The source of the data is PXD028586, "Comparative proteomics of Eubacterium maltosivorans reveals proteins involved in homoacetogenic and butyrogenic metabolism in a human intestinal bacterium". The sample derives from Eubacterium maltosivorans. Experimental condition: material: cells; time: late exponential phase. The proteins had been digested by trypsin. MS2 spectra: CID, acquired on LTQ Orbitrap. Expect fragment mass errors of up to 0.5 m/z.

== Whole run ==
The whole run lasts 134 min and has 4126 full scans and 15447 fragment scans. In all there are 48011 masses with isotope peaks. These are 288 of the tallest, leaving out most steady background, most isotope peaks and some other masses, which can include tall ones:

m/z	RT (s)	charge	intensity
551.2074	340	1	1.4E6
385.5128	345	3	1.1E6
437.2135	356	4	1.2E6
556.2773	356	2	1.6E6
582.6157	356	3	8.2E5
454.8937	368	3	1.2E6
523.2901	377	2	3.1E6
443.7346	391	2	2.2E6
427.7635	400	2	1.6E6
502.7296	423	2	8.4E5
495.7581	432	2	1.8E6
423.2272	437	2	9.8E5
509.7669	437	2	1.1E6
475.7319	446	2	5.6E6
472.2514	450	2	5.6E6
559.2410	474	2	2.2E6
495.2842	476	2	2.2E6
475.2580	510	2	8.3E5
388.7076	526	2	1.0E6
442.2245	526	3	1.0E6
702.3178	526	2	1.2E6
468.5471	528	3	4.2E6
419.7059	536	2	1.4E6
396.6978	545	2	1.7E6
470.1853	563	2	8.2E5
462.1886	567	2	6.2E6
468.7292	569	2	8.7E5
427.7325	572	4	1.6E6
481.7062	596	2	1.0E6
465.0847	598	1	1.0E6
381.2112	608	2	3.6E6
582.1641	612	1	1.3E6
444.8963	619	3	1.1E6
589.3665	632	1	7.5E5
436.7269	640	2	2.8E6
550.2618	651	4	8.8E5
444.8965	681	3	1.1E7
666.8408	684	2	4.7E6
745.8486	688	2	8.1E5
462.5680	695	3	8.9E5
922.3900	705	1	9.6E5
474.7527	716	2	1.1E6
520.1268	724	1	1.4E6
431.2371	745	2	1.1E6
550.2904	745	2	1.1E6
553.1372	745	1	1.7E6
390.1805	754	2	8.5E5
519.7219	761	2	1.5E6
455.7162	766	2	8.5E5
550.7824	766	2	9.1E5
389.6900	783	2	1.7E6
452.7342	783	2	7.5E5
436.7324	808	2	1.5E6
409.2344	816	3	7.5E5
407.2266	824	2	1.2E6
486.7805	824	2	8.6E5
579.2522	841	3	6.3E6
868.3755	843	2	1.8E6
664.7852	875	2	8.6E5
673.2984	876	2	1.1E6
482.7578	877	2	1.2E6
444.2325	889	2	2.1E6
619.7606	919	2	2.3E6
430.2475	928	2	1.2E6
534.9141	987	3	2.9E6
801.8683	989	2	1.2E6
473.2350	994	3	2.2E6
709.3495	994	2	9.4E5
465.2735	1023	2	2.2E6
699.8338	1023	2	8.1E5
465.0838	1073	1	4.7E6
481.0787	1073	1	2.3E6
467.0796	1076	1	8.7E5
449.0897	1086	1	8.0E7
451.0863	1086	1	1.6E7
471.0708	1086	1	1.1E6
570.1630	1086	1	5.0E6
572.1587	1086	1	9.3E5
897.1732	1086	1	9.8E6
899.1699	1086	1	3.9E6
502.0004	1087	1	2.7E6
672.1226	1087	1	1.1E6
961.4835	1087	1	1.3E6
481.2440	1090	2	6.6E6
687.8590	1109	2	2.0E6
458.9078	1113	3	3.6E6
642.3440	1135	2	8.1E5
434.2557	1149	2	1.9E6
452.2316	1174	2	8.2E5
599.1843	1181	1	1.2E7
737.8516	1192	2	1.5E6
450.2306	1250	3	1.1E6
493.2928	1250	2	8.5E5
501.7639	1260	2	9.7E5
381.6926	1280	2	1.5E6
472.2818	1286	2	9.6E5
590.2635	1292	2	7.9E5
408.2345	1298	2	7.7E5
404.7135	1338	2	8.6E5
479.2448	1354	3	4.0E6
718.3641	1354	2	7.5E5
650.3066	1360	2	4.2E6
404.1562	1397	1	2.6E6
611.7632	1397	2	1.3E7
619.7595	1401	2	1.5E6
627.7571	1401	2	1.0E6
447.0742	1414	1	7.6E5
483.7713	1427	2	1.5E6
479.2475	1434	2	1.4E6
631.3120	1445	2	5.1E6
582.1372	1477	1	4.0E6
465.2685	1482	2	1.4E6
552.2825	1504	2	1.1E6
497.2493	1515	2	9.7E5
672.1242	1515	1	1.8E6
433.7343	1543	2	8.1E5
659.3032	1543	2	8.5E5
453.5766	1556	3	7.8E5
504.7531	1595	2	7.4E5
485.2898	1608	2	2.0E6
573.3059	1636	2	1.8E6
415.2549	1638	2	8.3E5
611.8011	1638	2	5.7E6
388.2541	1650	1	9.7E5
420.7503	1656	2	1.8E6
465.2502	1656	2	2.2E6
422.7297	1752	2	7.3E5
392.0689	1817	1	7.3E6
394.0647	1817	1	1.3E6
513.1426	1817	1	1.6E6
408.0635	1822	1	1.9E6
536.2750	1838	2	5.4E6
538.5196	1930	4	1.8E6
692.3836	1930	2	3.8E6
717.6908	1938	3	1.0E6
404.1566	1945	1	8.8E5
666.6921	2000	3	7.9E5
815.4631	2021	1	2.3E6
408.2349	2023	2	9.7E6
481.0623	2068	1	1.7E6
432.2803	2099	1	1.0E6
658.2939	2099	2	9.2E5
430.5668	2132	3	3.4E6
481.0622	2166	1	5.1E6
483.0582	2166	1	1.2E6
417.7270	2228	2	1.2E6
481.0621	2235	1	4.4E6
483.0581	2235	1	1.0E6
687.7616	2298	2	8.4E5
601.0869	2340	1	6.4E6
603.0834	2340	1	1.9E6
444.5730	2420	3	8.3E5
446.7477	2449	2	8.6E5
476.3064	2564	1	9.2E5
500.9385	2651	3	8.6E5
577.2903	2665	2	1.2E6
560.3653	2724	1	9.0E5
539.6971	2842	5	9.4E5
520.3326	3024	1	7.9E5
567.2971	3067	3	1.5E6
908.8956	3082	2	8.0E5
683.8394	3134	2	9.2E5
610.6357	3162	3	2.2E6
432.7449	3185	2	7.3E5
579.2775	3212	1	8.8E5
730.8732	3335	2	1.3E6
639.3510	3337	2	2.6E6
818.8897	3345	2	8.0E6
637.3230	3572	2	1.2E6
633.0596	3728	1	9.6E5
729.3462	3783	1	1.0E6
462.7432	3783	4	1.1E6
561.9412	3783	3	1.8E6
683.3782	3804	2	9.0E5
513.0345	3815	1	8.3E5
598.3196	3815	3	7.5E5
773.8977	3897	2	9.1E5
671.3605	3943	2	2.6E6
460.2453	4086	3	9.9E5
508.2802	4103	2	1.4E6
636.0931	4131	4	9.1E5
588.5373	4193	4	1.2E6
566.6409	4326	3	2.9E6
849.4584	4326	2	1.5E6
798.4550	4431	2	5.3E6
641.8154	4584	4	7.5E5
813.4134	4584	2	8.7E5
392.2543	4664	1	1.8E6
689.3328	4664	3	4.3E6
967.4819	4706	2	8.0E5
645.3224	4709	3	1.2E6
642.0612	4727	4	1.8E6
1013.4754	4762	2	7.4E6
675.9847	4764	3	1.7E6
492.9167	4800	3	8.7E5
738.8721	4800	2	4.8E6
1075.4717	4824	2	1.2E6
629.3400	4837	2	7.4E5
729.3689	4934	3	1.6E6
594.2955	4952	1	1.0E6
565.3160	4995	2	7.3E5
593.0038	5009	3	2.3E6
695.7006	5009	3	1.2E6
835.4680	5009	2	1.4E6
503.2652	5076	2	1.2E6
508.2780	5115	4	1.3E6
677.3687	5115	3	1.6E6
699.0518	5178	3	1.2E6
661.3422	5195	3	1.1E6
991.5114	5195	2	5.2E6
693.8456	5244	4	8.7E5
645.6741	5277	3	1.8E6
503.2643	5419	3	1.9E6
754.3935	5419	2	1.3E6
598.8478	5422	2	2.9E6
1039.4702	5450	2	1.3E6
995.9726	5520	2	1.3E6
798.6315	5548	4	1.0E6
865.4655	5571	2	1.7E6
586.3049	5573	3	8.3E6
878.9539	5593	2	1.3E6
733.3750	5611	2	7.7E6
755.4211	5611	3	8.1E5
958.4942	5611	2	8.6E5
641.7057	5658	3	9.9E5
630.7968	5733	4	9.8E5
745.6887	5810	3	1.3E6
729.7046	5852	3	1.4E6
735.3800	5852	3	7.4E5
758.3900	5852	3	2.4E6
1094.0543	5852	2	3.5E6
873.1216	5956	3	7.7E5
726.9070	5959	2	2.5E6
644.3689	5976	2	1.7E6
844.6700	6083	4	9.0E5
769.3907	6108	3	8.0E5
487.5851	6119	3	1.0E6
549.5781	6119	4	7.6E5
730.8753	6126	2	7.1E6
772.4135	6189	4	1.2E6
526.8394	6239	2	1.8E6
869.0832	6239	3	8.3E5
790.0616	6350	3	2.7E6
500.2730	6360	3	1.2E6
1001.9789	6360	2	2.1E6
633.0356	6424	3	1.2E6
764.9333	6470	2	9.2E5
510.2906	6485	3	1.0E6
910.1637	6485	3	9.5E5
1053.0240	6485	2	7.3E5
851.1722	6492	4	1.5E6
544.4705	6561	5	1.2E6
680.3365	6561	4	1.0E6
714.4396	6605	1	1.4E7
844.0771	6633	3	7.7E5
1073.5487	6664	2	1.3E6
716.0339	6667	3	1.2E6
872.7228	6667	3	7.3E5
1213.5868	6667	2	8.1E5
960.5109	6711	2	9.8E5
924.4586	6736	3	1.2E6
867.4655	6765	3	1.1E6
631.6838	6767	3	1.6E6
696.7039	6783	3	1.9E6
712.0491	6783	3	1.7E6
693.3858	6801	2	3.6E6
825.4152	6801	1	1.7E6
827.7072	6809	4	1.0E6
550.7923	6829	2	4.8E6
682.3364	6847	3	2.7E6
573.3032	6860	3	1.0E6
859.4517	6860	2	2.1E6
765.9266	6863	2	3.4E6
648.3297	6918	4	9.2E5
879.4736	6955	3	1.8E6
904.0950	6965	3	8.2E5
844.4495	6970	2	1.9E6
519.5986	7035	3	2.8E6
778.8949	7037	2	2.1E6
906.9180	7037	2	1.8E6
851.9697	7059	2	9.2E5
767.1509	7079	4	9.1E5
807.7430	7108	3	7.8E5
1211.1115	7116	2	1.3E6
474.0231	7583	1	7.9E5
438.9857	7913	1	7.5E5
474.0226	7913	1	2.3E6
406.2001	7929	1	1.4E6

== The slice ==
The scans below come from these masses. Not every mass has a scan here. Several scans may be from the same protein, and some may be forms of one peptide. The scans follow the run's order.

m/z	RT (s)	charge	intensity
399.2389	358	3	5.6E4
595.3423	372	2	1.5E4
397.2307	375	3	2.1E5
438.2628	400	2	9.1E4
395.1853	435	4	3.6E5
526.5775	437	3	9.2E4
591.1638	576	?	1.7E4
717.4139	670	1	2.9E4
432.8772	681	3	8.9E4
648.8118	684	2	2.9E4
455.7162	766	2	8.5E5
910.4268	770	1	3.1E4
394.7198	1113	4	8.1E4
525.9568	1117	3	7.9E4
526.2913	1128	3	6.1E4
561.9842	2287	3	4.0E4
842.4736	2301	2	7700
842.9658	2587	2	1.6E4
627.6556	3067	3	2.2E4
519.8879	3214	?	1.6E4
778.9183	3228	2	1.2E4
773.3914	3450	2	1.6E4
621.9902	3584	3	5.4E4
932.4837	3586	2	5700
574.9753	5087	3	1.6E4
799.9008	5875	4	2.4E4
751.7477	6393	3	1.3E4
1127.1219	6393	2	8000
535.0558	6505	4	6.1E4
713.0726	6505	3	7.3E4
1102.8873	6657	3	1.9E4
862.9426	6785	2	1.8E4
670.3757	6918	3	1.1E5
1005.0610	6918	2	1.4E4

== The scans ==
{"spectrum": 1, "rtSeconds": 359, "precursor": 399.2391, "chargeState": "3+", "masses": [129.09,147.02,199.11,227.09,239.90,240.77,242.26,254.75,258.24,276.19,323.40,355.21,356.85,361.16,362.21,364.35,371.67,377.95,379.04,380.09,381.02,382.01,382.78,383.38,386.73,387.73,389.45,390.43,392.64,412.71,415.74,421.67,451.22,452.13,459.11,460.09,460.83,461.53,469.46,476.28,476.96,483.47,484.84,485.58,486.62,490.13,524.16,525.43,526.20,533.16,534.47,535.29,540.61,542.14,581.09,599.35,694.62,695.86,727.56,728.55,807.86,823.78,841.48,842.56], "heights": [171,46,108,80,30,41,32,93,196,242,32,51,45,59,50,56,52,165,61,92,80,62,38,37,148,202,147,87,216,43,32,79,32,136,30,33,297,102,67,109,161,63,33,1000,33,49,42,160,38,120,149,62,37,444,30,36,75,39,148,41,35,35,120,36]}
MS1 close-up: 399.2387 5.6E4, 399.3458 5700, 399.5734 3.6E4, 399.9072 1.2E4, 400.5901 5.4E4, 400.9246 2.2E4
Hits:
#1 LLKNPPKEEK (99%)
Source protein: ParB/RepB/Spo0J family partition protein (CPZ25_013200, A0A4P9CBK7)
Peak identities: 147.02 y1 +K | 276.19 y2 +E | 727.56 y6 | 364.35 y6²⁺ | 841.48 y7 +N | 485.58 y8²⁺ +K | 542.14 y9²⁺ +L | 227.09 b2 +LL | 469.46 b4 +KN | 460.83 b8²⁺ | 525.43 b9²⁺ +E | 129.09 y1-H2O | 476.28 y8-H2O²⁺ | 199.11 a2 | 533.16 y4 or y9-H2O²⁺ | 728.55 y6 isotope | 842.56 y7 isotope

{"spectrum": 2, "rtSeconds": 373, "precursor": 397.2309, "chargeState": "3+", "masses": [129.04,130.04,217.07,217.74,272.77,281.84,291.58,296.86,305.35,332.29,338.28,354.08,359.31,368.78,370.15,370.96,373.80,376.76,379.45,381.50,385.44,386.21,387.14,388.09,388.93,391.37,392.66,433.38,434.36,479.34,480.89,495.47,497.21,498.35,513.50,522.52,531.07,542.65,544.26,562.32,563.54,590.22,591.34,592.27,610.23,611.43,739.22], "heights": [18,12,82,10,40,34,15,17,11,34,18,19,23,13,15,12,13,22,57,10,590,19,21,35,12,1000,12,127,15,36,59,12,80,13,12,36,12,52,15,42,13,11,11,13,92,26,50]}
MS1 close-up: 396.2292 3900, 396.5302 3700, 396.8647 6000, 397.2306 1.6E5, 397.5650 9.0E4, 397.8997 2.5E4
Hits:
#1 EGKVTLETGKK (99%)
Source protein: Pyruvate kinase (pyk, A0A4P9C721)
Peak identities: 332.29 y3 +GKK | 433.38 y4 +T | 217.07 y4²⁺ | 562.32 y5 +E | 281.84 y5²⁺ | 379.45 b7²⁺ | 272.77 y5-H2O²⁺ | 497.21 b5-H2O | 610.23 b6-H2O | 391.37 p-H2O³⁺ | 434.36 y4 isotope | 498.35 b5-H2O isotope

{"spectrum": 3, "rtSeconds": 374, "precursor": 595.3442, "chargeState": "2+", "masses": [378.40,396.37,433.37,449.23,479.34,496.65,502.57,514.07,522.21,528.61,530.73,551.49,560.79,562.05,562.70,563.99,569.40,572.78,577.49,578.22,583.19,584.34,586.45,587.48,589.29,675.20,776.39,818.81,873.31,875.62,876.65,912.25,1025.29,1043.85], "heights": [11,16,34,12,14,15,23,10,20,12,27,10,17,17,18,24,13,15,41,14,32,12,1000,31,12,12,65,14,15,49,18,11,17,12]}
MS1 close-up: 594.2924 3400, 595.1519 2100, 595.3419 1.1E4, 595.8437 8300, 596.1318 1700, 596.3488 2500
Hits:
#1 EGKVTLETGKK (99%)
Source protein: Pyruvate kinase (pyk, A0A4P9C721)
Peak identities: 433.37 y4 | 776.39 y7 +TLE | 875.62 y8 +V | 502.57 y9²⁺ +K | 586.45 p-H2O²⁺ | 876.65 y8 isotope

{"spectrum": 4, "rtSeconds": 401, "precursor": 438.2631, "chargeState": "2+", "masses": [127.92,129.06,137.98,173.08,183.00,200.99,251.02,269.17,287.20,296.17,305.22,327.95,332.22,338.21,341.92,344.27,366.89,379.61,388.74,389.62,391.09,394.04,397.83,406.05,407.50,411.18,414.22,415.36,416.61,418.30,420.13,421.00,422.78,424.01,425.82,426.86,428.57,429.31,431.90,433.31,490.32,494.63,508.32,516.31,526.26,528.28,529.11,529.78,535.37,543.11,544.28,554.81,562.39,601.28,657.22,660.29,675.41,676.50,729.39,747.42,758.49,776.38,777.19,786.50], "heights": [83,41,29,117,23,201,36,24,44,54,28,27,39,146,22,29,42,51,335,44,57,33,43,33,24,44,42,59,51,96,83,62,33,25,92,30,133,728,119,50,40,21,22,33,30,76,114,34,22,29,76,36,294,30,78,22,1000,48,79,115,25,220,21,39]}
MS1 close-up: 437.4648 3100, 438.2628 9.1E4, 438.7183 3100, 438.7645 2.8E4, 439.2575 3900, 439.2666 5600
Relative to scan 2, the neutral mass is about 314.16 Da lighter. Recurring here: that scan's y3, y4 and y5.
Hits:
#1 VTLETGKK (99%)
Source protein: Pyruvate kinase (pyk, A0A4P9C721)
Peak identities: 332.22 y3 +GKK | 433.31 y4 +T | 562.39 y5 +E | 675.41 y6 +L | 338.21 y6²⁺ | 776.38 y7 +T | 388.74 y7²⁺ | 200.99 b2 +VT | 601.28 b6 | 729.39 b7 +K | 758.49 y7-H2O | 183.00 b2-H2O | 296.17 b3-H2O | 526.26 b5-H2O | 173.08 a2 | 516.31 a5 | 429.31 p-H2O²⁺ | 676.50 y6 isotope | 777.19 y7 isotope

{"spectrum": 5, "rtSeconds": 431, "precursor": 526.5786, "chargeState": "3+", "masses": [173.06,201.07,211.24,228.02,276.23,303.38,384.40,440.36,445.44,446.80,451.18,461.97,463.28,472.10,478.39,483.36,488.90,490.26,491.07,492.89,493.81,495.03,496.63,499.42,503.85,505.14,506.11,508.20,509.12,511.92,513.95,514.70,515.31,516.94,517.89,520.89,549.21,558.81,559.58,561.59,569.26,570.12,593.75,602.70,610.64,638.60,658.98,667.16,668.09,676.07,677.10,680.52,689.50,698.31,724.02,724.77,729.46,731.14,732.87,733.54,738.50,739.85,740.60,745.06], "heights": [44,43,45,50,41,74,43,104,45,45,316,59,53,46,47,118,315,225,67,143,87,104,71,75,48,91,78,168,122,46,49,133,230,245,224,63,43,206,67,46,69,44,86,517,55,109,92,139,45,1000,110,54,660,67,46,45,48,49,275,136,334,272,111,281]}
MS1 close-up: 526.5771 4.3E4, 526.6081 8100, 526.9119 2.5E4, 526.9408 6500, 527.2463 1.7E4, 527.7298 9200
Hits:
#1 LNFSHGSHEEHAGR (99%)
Source protein: Pyruvate kinase (pyk, A0A4P9C721)
Peak identities: 440.36 y4 | 569.26 y5 +E | 698.31 y6 +E | 490.26 y9²⁺ +GSH | 558.81 y10²⁺ +H | 602.70 y11²⁺ +S | 676.07 y12²⁺ +F | 451.18 y12³⁺ | 732.87 y13²⁺ +N | 488.90 y13³⁺ | 228.02 b2 +LN | 505.14 b9²⁺ | 638.60 b11²⁺ +EH

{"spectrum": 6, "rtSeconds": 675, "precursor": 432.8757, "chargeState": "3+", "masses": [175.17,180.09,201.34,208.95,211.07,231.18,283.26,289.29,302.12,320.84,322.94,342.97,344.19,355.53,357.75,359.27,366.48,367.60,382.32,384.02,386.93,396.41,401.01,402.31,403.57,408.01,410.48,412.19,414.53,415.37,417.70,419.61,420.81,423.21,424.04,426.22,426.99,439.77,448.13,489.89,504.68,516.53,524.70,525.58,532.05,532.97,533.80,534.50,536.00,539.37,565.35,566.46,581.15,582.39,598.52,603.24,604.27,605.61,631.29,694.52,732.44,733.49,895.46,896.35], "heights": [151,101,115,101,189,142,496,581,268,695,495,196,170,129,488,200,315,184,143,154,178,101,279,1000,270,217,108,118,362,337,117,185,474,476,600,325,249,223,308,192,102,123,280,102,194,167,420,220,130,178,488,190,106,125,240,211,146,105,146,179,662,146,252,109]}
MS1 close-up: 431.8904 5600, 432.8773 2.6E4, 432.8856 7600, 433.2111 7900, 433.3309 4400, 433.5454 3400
Hits:
#1 TERSEEYINR (99%)
Source protein: Pyruvate kinase (pyk, A0A4P9C721)
Peak identities: 175.17 y1 +R | 289.29 y2 +N | 402.31 y3 +I | 565.35 y4 +Y | 283.26 y4²⁺ | 694.52 y5 +E | 412.19 y6²⁺ +E | 533.80 y8²⁺ +RS | 598.52 y9²⁺ +E | 231.18 b2 +TE | 302.12 b5²⁺ +RSE | 732.44 b6 +E | 895.46 b7 +Y | 448.13 b7²⁺ | 357.75 b6-H2O²⁺ | 359.27 a3 | 566.46 y4 isotope | 733.49 b6 isotope | 896.35 b7 isotope

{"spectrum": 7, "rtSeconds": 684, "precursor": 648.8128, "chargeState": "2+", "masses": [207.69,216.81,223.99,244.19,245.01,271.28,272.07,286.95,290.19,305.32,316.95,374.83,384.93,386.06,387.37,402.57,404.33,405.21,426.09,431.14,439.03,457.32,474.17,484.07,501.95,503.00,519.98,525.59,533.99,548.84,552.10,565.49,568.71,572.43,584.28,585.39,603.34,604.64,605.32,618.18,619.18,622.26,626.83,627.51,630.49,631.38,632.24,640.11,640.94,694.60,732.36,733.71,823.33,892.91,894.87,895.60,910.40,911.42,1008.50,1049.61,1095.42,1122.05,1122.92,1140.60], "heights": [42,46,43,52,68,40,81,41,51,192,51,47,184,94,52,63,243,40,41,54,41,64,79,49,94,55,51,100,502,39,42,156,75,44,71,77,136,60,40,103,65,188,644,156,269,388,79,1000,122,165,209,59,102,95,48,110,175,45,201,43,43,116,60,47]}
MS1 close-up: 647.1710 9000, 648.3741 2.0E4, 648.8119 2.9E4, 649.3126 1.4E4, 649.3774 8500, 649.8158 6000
The same neutral mass as scan 6, in a different charge state and at about the same time. Recurring here: scan 6's b6, b7, y4, y5 and y8²⁺.
Hits:
#1 TERSEEYINR (99%)
Source protein: Pyruvate kinase (pyk, A0A4P9C721)
Peak identities: 565.49 y4 | 694.60 y5 +E | 823.33 y6 +E | 910.40 y7 +S | 533.99 y8²⁺ +R | 387.37 b3 +TER | 474.17 b4 +S | 603.34 b5 +E | 732.36 b6 +E | 895.60 b7 +Y | 1008.50 b8 +I | 271.28 y2-H2O | 272.07 y2-NH3 | 1049.61 y8-NH3 | 457.32 b4-NH3 | 585.39 b5-H2O | 640.11 p-H2O²⁺ | 911.42 y7 isotope

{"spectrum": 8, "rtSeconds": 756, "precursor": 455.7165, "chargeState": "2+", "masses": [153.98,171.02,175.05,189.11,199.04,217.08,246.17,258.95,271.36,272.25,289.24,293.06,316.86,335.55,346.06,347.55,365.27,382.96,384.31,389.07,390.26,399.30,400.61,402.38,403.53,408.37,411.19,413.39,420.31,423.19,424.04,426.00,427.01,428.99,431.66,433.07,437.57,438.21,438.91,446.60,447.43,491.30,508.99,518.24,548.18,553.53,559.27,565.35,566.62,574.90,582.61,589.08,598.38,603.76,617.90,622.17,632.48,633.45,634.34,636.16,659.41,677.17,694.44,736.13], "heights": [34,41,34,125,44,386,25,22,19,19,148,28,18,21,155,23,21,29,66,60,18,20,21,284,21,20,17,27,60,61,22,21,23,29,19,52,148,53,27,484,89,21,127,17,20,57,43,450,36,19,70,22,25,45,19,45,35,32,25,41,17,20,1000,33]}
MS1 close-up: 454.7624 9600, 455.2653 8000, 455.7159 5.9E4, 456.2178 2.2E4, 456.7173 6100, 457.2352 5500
Compared with scan 6, this peptide measures about 386.19 Da lighter. Recurring here: that scan's y1, y2, y3, y4 and y5. Shifted by that mass: that scan's b6 to 346.06 (b3 here), b7 to 508.99 (b4 here).
Hits:
#1 SEEYINR (99%)
Source protein: Pyruvate kinase (pyk, A0A4P9C721)
Peak identities: 175.05 y1 +R | 289.24 y2 +N | 402.38 y3 +I | 565.35 y4 +Y | 694.44 y5 +E | 217.08 b2 +SE | 346.06 b3 +E | 508.99 b4 +Y | 622.17 b5 +I | 384.31 y3-H2O | 199.04 b2-H2O | 189.11 a2 | 446.60 p-H2O²⁺ | 403.53 y3 isotope

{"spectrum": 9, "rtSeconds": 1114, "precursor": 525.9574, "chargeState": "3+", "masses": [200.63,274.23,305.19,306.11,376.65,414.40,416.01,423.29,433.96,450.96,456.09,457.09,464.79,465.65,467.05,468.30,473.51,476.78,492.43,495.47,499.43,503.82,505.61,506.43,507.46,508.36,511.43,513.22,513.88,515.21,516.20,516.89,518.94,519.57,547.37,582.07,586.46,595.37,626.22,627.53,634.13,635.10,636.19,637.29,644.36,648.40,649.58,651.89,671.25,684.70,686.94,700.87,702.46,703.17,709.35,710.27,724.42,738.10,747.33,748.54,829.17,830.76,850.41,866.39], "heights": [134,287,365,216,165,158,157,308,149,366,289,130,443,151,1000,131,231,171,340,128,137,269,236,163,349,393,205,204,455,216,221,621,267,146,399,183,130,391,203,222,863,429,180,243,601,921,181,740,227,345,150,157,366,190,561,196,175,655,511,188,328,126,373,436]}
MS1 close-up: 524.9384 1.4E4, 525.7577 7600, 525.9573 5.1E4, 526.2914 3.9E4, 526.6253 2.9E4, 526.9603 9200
Hits:
#1 TGDLKEGKVTLETGK (99%)
Source protein: Pyruvate kinase (pyk, A0A4P9C721)
Peak identities: 305.19 y3 +TGK | 547.37 y5 +LE | 648.40 y6 +T | 747.33 y7 +V | 467.05 y9²⁺ +GK | 595.37 y11²⁺ +KE | 651.89 y12²⁺ +L | 709.35 y13²⁺ +D | 738.10 y14²⁺ +G | 492.43 y14³⁺ | 644.36 b6 | 464.79 b9²⁺ +GKV | 686.94 b13²⁺ | 627.53 b12-H2O²⁺ | 274.23 y5²⁺ or b3 | 515.21 b5 or b10²⁺ | 649.58 y6 isotope

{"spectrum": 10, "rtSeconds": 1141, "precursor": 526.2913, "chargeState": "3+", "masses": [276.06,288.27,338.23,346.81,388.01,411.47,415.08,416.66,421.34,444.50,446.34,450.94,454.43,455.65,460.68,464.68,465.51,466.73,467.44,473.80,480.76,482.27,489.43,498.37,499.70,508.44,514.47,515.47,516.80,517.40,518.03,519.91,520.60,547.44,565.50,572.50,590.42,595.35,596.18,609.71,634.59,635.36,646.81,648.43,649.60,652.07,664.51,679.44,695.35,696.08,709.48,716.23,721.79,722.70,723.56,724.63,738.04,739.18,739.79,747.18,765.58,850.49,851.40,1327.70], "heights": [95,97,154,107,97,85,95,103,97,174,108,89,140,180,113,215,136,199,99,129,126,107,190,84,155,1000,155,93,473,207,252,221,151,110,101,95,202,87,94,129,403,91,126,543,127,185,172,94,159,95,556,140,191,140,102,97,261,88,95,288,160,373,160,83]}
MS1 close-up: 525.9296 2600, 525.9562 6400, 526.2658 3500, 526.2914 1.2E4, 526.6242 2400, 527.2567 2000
Hits:
#1 TGDLKEGKVTLETGK as its M+1 isotope (99%)
Source protein: Pyruvate kinase (pyk, A0A4P9C721)
Peak identities: 547.44 y5 | 648.43 y6 +T | 466.73 y9²⁺ +GKV | 595.35 y11²⁺ +KE | 652.07 y12²⁺ +L | 709.48 y13²⁺ +D | 738.04 y14²⁺ +G | 415.08 b8²⁺ | 464.68 b9²⁺ +V | 649.60 y6 isotope

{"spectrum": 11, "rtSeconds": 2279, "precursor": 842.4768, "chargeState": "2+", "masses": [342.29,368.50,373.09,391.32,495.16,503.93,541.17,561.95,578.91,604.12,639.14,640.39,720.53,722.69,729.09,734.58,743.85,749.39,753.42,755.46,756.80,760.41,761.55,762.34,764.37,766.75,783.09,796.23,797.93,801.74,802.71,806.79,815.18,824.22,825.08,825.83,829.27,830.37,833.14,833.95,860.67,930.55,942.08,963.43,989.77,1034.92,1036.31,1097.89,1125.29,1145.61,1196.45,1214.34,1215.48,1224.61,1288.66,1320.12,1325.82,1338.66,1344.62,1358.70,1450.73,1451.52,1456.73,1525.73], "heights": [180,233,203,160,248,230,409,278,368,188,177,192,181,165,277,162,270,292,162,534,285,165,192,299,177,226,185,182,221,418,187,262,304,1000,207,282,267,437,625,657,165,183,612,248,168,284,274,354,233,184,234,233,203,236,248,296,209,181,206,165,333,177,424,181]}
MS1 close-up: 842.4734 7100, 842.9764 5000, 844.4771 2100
Hits:
#1 KVLENNGGGNIQIISK (90%)
Source protein: Pyruvate kinase (pyk, A0A4P9C721)
Peak identities: 815.18 y7 | 1456.73 y14 | 729.09 y14²⁺ | 755.46 b7 | 1224.61 b12 | 1450.73 b14 +II | 833.14 p-H2O²⁺

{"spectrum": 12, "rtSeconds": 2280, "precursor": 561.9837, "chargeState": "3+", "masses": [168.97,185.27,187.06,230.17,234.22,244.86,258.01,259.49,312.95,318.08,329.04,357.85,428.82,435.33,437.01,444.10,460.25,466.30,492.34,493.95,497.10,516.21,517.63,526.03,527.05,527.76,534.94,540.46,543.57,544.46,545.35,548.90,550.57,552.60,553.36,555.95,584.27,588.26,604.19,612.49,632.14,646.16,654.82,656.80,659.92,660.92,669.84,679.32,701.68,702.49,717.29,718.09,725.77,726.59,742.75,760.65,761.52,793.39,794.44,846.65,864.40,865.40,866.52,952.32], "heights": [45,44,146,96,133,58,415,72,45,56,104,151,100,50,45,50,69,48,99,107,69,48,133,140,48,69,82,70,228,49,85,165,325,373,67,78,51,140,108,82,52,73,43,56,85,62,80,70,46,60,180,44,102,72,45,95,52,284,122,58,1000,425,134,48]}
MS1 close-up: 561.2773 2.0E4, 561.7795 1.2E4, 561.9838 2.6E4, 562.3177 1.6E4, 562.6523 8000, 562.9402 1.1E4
Hits:
#1 KVLENNGGGNIQIISK (99%)
Source protein: Pyruvate kinase (pyk, A0A4P9C721)
Peak identities: 234.22 y2 +SK | 460.25 y4 +II | 588.26 y5 +Q | 437.01 y8²⁺ +GNI | 493.95 y10²⁺ +GG | 550.57 y11²⁺ +N | 584.27 b5 | 435.33 b9²⁺ | 492.34 b10²⁺ +N | 548.90 b11²⁺ +I | 725.77 b14²⁺ +QII | 760.65 b15-H2O²⁺

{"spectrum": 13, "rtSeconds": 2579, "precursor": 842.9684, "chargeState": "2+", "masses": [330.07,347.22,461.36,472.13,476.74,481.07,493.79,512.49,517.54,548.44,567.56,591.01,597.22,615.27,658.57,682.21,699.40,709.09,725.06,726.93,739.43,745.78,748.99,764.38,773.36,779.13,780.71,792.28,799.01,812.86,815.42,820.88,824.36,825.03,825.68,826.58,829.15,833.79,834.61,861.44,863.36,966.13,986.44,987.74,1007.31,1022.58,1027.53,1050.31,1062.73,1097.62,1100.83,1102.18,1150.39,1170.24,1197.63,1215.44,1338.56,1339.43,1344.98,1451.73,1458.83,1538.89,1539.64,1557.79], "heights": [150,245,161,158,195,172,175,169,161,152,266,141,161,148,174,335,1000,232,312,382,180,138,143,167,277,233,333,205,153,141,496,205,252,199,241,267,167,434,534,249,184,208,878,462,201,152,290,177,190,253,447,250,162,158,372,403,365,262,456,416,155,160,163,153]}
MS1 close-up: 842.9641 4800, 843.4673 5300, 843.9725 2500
Hits:
#1 KVLENN(deam)GGGNIQIISK (65%)
#2 KVLEN(deam)NGGGNIQIISK (35%)
The peaks do not settle the modification site.
Source protein: Pyruvate kinase (pyk, A0A4P9C721)
Peak identities for the leading candidate: 347.22 y3 +ISK | 815.42 y7 | 986.44 y10 +GGG | 493.79 y10²⁺ | 1215.44 y12 +NN(deam) | 779.13 y15²⁺ +VLE | 699.40 b6 | 1097.62 b11 | 1338.56 b13 +QI | 1451.73 b14 +I | 1538.89 b15 +S | 330.07 y3-NH3 | 682.21 b6-NH3 | 739.43 b7-NH3 | 833.79 p-H2O²⁺ | 1339.43 b13 isotope

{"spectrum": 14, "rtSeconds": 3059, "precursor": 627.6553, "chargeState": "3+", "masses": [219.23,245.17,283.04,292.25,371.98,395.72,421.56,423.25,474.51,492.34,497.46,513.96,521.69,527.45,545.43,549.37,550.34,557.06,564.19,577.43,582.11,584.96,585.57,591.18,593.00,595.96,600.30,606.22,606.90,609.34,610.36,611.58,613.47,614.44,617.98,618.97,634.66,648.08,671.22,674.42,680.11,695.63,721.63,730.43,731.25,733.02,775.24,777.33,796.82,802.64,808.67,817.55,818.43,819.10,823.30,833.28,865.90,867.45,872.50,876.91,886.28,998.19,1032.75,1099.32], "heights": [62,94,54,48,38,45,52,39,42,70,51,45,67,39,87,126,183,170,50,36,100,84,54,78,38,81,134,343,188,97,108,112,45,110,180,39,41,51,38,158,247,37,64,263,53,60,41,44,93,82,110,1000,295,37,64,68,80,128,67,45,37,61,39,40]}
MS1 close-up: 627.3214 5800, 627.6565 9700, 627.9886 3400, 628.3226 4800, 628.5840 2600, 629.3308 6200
Hits:
#1 M(ox)VC(pam)TLGPASDSKEILTK as its M+1 isotope (65%)
Source protein: Pyruvate kinase (pyk, A0A4P9C721), if the peptide is right
Peak identities: 680.11 y13²⁺ | 730.43 y14²⁺ +T | 817.55 y15²⁺ +C(pam) | 545.43 y15³⁺ | 614.44 y12-H2O²⁺ | 674.42 b6-H2O | 219.23 a2 | 867.45 b16²⁺ or y16²⁺

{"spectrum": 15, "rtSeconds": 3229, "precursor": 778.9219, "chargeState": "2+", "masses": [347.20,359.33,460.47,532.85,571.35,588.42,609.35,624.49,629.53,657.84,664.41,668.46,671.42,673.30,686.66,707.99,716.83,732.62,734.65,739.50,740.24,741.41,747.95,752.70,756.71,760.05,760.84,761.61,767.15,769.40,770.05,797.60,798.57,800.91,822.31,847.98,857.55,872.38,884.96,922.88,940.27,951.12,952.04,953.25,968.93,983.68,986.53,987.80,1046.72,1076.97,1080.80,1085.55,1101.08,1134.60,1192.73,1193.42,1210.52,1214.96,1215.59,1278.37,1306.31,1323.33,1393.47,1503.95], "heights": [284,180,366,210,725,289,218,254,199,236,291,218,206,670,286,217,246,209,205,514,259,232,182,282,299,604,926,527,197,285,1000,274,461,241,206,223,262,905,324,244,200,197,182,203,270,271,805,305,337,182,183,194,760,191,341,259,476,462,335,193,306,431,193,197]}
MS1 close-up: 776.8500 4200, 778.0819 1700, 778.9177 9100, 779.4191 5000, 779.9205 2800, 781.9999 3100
Hits:
#1 VLENN(deam)GGGNIQIISK (85%)
#2 VLEN(deam)NGGGNIQIISK (15%)
The peaks do not settle the modification site.
Source protein: Pyruvate kinase (pyk, A0A4P9C721)
Peak identities for the leading candidate: 347.20 y3 +ISK | 460.47 y4 +I | 588.42 y5 +Q | 872.38 y8 +GNI | 986.53 y10 +GG | 1215.59 y12 +NN(deam) | 673.30 y13²⁺ +E | 571.35 b5 | 1210.52 b12 | 1193.42 b12-NH3 | 770.05 p-H2O²⁺

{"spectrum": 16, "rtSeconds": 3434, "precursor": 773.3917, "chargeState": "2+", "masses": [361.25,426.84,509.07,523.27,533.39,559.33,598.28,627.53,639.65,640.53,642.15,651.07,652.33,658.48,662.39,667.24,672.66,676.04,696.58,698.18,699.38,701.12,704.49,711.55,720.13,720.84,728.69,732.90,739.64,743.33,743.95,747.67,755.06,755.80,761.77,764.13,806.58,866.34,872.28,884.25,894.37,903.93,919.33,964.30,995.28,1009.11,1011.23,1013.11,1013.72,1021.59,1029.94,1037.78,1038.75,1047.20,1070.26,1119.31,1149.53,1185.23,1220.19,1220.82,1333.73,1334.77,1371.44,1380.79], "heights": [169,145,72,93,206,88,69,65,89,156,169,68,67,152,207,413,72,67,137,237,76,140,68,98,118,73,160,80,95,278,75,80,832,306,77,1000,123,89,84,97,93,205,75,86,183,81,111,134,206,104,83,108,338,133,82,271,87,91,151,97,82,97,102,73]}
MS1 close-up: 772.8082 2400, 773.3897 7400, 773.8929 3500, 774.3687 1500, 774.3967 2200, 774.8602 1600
Hits:
#1 IVLTSEQIEGDADR (99%)
Source protein: Pyruvate kinase (pyk, A0A4P9C721)
Peak identities: 361.25 y3 +ADR | 533.39 y5 +GD | 662.39 y6 +E | 1119.31 y10 | 1333.73 y12 +LT | 667.24 y12²⁺ | 1371.44 b13 | 866.34 b8-H2O | 764.13 p-H2O²⁺

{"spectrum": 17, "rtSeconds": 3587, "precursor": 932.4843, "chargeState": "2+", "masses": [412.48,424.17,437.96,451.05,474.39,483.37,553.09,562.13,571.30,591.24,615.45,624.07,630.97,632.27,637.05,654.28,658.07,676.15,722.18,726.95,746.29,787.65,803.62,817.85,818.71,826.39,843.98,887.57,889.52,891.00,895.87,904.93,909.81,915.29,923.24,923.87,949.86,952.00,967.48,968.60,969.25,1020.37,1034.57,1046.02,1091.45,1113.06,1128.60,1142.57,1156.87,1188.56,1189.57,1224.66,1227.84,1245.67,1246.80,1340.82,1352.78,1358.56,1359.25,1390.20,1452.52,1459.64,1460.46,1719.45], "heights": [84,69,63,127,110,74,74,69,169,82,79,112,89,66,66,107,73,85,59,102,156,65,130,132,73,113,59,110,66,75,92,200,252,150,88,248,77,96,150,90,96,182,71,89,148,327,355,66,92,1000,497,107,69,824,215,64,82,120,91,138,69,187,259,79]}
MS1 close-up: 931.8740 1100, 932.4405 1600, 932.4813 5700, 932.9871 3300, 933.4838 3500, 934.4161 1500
Hits:
#1 MVC(pam)TLGPASDSKEILTK (99%)
Source protein: Pyruvate kinase (pyk, A0A4P9C721)
Peak identities: 474.39 y4 | 1020.37 y9 | 1091.45 y10 +A | 1188.56 y11 +P | 1245.67 y12 +G | 1358.56 y13 +L | 1459.64 y14 +T | 676.15 b6 | 915.29 y8-H2O | 658.07 b6-H2O | 826.39 b8-H2O | 591.24 a5 | 923.24 p-H2O²⁺ | 1189.57 y11 isotope | 1246.80 y12 isotope

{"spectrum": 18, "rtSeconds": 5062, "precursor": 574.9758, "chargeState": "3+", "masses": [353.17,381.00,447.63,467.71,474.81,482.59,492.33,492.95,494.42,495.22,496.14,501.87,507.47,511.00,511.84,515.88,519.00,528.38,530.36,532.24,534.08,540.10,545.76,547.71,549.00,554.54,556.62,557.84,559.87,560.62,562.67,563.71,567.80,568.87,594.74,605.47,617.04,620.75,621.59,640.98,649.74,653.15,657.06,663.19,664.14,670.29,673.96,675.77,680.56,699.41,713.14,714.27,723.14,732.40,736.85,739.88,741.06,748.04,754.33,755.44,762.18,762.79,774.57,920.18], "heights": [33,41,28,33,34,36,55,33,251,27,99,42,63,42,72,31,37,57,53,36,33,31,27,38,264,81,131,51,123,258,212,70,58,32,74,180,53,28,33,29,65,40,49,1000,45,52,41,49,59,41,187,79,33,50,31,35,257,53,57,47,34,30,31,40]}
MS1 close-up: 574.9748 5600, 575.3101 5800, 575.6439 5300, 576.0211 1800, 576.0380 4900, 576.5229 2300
Hits:
#1 EIGVDILEIGHSERR (95%)
Source protein: Triosephosphate isomerase (CPZ25_014530, A0A4P9CCL6)
Peak identities: 549.00 y9²⁺ | 605.47 y10²⁺ +I | 663.19 y11²⁺ +D | 741.06 y13²⁺ +GV | 494.42 y13³⁺ | 496.14 b5-H2O

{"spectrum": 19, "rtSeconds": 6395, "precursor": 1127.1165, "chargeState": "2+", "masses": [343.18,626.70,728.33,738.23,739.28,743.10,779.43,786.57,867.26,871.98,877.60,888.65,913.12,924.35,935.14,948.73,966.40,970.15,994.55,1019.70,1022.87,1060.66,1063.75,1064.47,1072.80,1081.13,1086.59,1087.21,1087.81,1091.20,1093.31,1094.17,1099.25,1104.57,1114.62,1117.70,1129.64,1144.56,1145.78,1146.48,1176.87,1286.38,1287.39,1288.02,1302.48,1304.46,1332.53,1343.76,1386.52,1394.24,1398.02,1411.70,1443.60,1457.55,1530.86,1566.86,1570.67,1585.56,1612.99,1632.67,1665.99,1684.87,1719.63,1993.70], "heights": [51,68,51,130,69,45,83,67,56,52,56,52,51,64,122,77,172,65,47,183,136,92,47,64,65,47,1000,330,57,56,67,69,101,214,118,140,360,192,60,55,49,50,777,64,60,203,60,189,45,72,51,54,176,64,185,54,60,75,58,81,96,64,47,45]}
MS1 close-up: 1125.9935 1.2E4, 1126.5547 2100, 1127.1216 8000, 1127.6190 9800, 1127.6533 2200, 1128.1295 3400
Hits:
#1 IGDLAVVAAGVPLGVQGNTNM(ox)IK (90%)
Source protein: Pyruvate kinase (pyk, A0A4P9C721)
Peak identities: 1287.39 y12 | 1386.52 y13 +V | 1443.60 y14 +G | 1585.56 y16 +AA | 1684.87 y17 +V | 867.26 b10 | 966.40 b11 +V | 1332.53 b15 | 1993.70 b21 | 1117.70 p-H2O²⁺

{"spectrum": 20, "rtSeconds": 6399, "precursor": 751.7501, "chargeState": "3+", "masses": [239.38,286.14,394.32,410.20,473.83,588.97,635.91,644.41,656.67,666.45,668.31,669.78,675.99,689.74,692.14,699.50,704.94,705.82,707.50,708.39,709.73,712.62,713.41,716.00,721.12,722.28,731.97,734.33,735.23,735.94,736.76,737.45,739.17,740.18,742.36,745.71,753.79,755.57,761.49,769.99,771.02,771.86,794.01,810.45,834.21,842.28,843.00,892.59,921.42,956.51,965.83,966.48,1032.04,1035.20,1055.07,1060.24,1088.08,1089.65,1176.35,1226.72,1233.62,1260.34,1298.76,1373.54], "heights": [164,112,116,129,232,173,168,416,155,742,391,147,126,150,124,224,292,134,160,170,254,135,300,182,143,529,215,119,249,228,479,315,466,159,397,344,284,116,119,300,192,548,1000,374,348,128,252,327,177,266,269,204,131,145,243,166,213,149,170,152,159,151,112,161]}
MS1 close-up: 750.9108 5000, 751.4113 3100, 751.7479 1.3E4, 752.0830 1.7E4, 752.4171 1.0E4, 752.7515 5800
Hits:
#1 IGDLAVVAAGVPLGVQGNTNM(ox)IK (99%)
Source protein: Pyruvate kinase (pyk, A0A4P9C721)
Peak identities: 921.42 y8 | 644.41 y12²⁺ | 722.28 y14²⁺ +GV | 843.00 y17²⁺ +VAA | 892.59 y18²⁺ +V | 286.14 b3 +IGD | 668.31 b7 | 739.17 b8 +A | 810.45 b9 +A | 966.48 b11 +GV | 588.97 b13²⁺ +PL | 1233.62 b14 +G | 745.71 p-H2O³⁺ | 740.18 b8 isotope

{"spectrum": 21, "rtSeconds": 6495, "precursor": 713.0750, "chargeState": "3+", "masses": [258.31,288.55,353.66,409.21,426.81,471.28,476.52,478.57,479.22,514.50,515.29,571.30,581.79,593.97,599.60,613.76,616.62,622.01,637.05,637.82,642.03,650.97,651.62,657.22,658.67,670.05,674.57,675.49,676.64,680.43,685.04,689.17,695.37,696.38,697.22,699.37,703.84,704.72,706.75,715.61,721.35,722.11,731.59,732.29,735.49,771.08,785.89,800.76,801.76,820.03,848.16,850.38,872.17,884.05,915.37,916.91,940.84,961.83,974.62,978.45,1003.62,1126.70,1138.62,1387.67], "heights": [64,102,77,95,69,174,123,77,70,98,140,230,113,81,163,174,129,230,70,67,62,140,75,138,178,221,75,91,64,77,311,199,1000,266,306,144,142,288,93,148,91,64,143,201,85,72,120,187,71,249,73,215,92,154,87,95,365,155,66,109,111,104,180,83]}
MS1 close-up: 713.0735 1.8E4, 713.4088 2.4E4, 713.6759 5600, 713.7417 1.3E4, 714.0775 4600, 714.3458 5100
Hits:
#1 KELNIPVALMLDTKGPEIR (99%)
Source protein: Pyruvate kinase (pyk, A0A4P9C721)
Peak identities: 571.30 y5 | 699.37 y6 +K | 915.37 y8 +DT | 637.05 y11²⁺ +LML | 884.05 y16²⁺ | 940.84 y17²⁺ +L | 258.31 b2 +KE | 695.37 b6 | 978.45 b9 +VAL | 696.38 b6 isotope

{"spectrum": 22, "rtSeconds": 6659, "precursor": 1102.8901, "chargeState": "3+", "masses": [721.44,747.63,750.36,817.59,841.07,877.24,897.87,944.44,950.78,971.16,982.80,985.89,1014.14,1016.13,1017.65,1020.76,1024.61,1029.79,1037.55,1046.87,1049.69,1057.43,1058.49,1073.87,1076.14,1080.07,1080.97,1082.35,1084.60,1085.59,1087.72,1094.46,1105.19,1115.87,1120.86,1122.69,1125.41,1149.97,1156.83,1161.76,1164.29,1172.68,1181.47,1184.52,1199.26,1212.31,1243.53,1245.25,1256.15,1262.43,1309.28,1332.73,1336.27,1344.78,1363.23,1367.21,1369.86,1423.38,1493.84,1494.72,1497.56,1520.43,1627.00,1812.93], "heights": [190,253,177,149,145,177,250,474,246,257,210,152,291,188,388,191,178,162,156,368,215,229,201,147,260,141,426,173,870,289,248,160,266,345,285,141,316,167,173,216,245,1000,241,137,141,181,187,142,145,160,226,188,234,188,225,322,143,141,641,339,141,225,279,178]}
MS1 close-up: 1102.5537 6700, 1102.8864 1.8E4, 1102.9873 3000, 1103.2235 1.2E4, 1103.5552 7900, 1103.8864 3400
Hits:
#1 IVLTSEQIEGDADRVSVSYEGLPDDLSVGNK as its M+1 isotope (60%)
Source protein: Pyruvate kinase (pyk, A0A4P9C721), if the peptide is right
Peak identities: 944.44 y9 | 1243.53 y12 +EGL | 1493.84 y14 +SY | 747.63 y14²⁺ | 1627.00 b15 | 1812.93 b17 +SV | 950.78 b18²⁺ +S | 1125.41 b21²⁺ +YEG | 1087.72 b20-H2O²⁺ | 1172.68 b22-H2O²⁺ | 1336.27 b25-H2O²⁺ | 1494.72 y14 isotope

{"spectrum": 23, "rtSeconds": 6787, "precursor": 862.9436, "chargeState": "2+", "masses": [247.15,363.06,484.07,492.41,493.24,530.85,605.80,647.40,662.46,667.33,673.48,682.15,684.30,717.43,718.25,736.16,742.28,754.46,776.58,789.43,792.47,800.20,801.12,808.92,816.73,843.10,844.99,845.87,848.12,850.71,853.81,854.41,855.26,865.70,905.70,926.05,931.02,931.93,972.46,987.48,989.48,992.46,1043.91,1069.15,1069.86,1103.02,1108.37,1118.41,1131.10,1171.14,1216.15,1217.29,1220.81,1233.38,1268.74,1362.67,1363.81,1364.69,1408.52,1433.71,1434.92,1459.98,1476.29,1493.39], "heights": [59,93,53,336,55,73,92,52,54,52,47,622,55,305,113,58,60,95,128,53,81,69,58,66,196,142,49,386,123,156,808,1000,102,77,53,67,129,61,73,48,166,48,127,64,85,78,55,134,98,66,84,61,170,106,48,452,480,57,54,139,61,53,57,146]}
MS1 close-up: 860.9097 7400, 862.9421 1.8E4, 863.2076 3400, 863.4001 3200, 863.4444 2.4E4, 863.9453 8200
Hits:
#1 QYAPFENVNGLFIGR (99%)
Source protein: Triosephosphate isomerase (CPZ25_014530, A0A4P9CCL6)
Peak identities: 492.41 y4 | 662.46 y6 +GL | 776.58 y7 +N | 989.48 y9 +NV | 1118.41 y10 +E | 1362.67 y12 +PF | 682.15 y12²⁺ | 1433.71 y13 +A | 717.43 y13²⁺ | 363.06 b3 +QYA | 736.16 b6 +PFE | 1233.38 b11 | 972.46 y9-NH3 | 853.81 p-H2O²⁺ | 493.24 y4 isotope

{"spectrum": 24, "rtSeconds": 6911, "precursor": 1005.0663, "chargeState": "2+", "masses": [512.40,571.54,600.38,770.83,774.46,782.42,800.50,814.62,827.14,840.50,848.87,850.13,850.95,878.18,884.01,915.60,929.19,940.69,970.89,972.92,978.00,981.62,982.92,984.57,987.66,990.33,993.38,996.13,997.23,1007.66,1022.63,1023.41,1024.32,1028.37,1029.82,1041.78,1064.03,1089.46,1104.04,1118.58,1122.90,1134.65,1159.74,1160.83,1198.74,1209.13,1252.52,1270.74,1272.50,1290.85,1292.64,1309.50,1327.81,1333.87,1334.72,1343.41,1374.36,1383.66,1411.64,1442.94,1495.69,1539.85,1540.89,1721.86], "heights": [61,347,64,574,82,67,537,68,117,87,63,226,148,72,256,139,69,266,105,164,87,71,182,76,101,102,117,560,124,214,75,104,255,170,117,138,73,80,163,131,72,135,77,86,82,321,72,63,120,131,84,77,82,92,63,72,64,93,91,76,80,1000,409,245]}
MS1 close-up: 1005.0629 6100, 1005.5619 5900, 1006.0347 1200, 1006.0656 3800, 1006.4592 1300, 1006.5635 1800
Relative to scan 21, this peptide measures about 128.09 Da lighter. Shared peaks include that scan's y5, y8, y16²⁺ and y17²⁺.
Hits:
#1 ELNIPVALMLDTKGPEIR (99%)
Source protein: Pyruvate kinase (pyk, A0A4P9C721)
Peak identities: 571.54 y5 | 800.50 y7 +TK | 915.60 y8 +D | 1028.37 y9 +L | 1159.74 y10 +M | 1272.50 y11 +L | 1442.94 y13 +VA | 1539.85 y14 +P | 770.83 y14²⁺ | 827.14 y15²⁺ +I | 884.01 y16²⁺ +N | 940.69 y17²⁺ +L | 981.62 b9 | 1495.69 b14 | 1721.86 b16 +PE | 782.42 y7-H2O | 1292.64 b12-H2O | 996.13 p-H2O²⁺ | 1540.89 y14 isotope

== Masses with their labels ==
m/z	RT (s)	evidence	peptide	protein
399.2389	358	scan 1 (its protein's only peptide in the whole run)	LLKNPPKEEK	ParB/RepB/Spo0J family partition protein (A0A4P9CBK7) (rests on one peptide)
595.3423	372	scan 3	EGKVTLETGKK	pyk
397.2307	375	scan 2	EGKVTLETGKK	pyk
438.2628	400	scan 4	VTLETGKK	pyk
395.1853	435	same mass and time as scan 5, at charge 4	LNFSHGSHEEHAGR	pyk
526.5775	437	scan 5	LNFSHGSHEEHAGR	pyk
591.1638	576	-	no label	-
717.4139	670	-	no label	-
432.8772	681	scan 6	TERSEEYINR	pyk
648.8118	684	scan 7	TERSEEYINR	pyk
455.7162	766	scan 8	SEEYINR	pyk
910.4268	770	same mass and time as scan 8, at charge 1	SEEYINR	pyk
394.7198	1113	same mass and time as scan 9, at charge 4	TGDLKEGKVTLETGK	pyk
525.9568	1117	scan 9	TGDLKEGKVTLETGK	pyk
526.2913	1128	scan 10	TGDLKEGKVTLETGK as its M+1 isotope	pyk
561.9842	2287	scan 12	KVLENNGGGNIQIISK	pyk
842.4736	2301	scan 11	KVLENNGGGNIQIISK	pyk
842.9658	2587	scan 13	KVLENN(deam)GGGNIQIISK (site uncertain)	pyk
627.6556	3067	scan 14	M(ox)VC(pam)TLGPASDSKEILTK as its M+1 isotope (uncertain)	pyk, if the peptide is right
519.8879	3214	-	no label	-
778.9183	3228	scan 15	VLENN(deam)GGGNIQIISK (site uncertain)	pyk
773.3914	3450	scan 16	IVLTSEQIEGDADR	pyk
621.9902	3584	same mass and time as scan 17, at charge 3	MVC(pam)TLGPASDSKEILTK	pyk
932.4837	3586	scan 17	MVC(pam)TLGPASDSKEILTK	pyk
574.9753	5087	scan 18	EIGVDILEIGHSERR	Triosephosphate isomerase (A0A4P9CCL6)
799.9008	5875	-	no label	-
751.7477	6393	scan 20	IGDLAVVAAGVPLGVQGNTNM(ox)IK	pyk
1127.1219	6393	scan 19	IGDLAVVAAGVPLGVQGNTNM(ox)IK	pyk
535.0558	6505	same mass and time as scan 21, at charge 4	KELNIPVALMLDTKGPEIR	pyk
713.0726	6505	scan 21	KELNIPVALMLDTKGPEIR	pyk
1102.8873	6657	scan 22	IVLTSEQIEGDADRVSVSYEGLPDDLSVGNK as its M+1 isotope (uncertain)	pyk, if the peptide is right
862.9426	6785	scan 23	QYAPFENVNGLFIGR	Triosephosphate isomerase (A0A4P9CCL6)
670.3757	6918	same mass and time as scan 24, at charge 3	ELNIPVALMLDTKGPEIR	pyk
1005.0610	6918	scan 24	ELNIPVALMLDTKGPEIR	pyk

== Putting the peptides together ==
- Scans 2, 3, 4, 5, 6, 7, 8, 9, 10, 11, 12, 13, 15, 16, 17, 19, 20, 21 and 24: 13 peptides of Pyruvate kinase (pyk, A0A4P9C721). These scans cover residues 6-22, 33-46, 55-103, 203-218, 333-342 and 443-465 of its 580 residues. Scans 14 and 22 may belong here too.
- Scans 18 and 23: 2 peptides of Triosephosphate isomerase (CPZ25_014530, A0A4P9CCL6). These scans cover residues 87-101 and 223-237 of its 257 residues.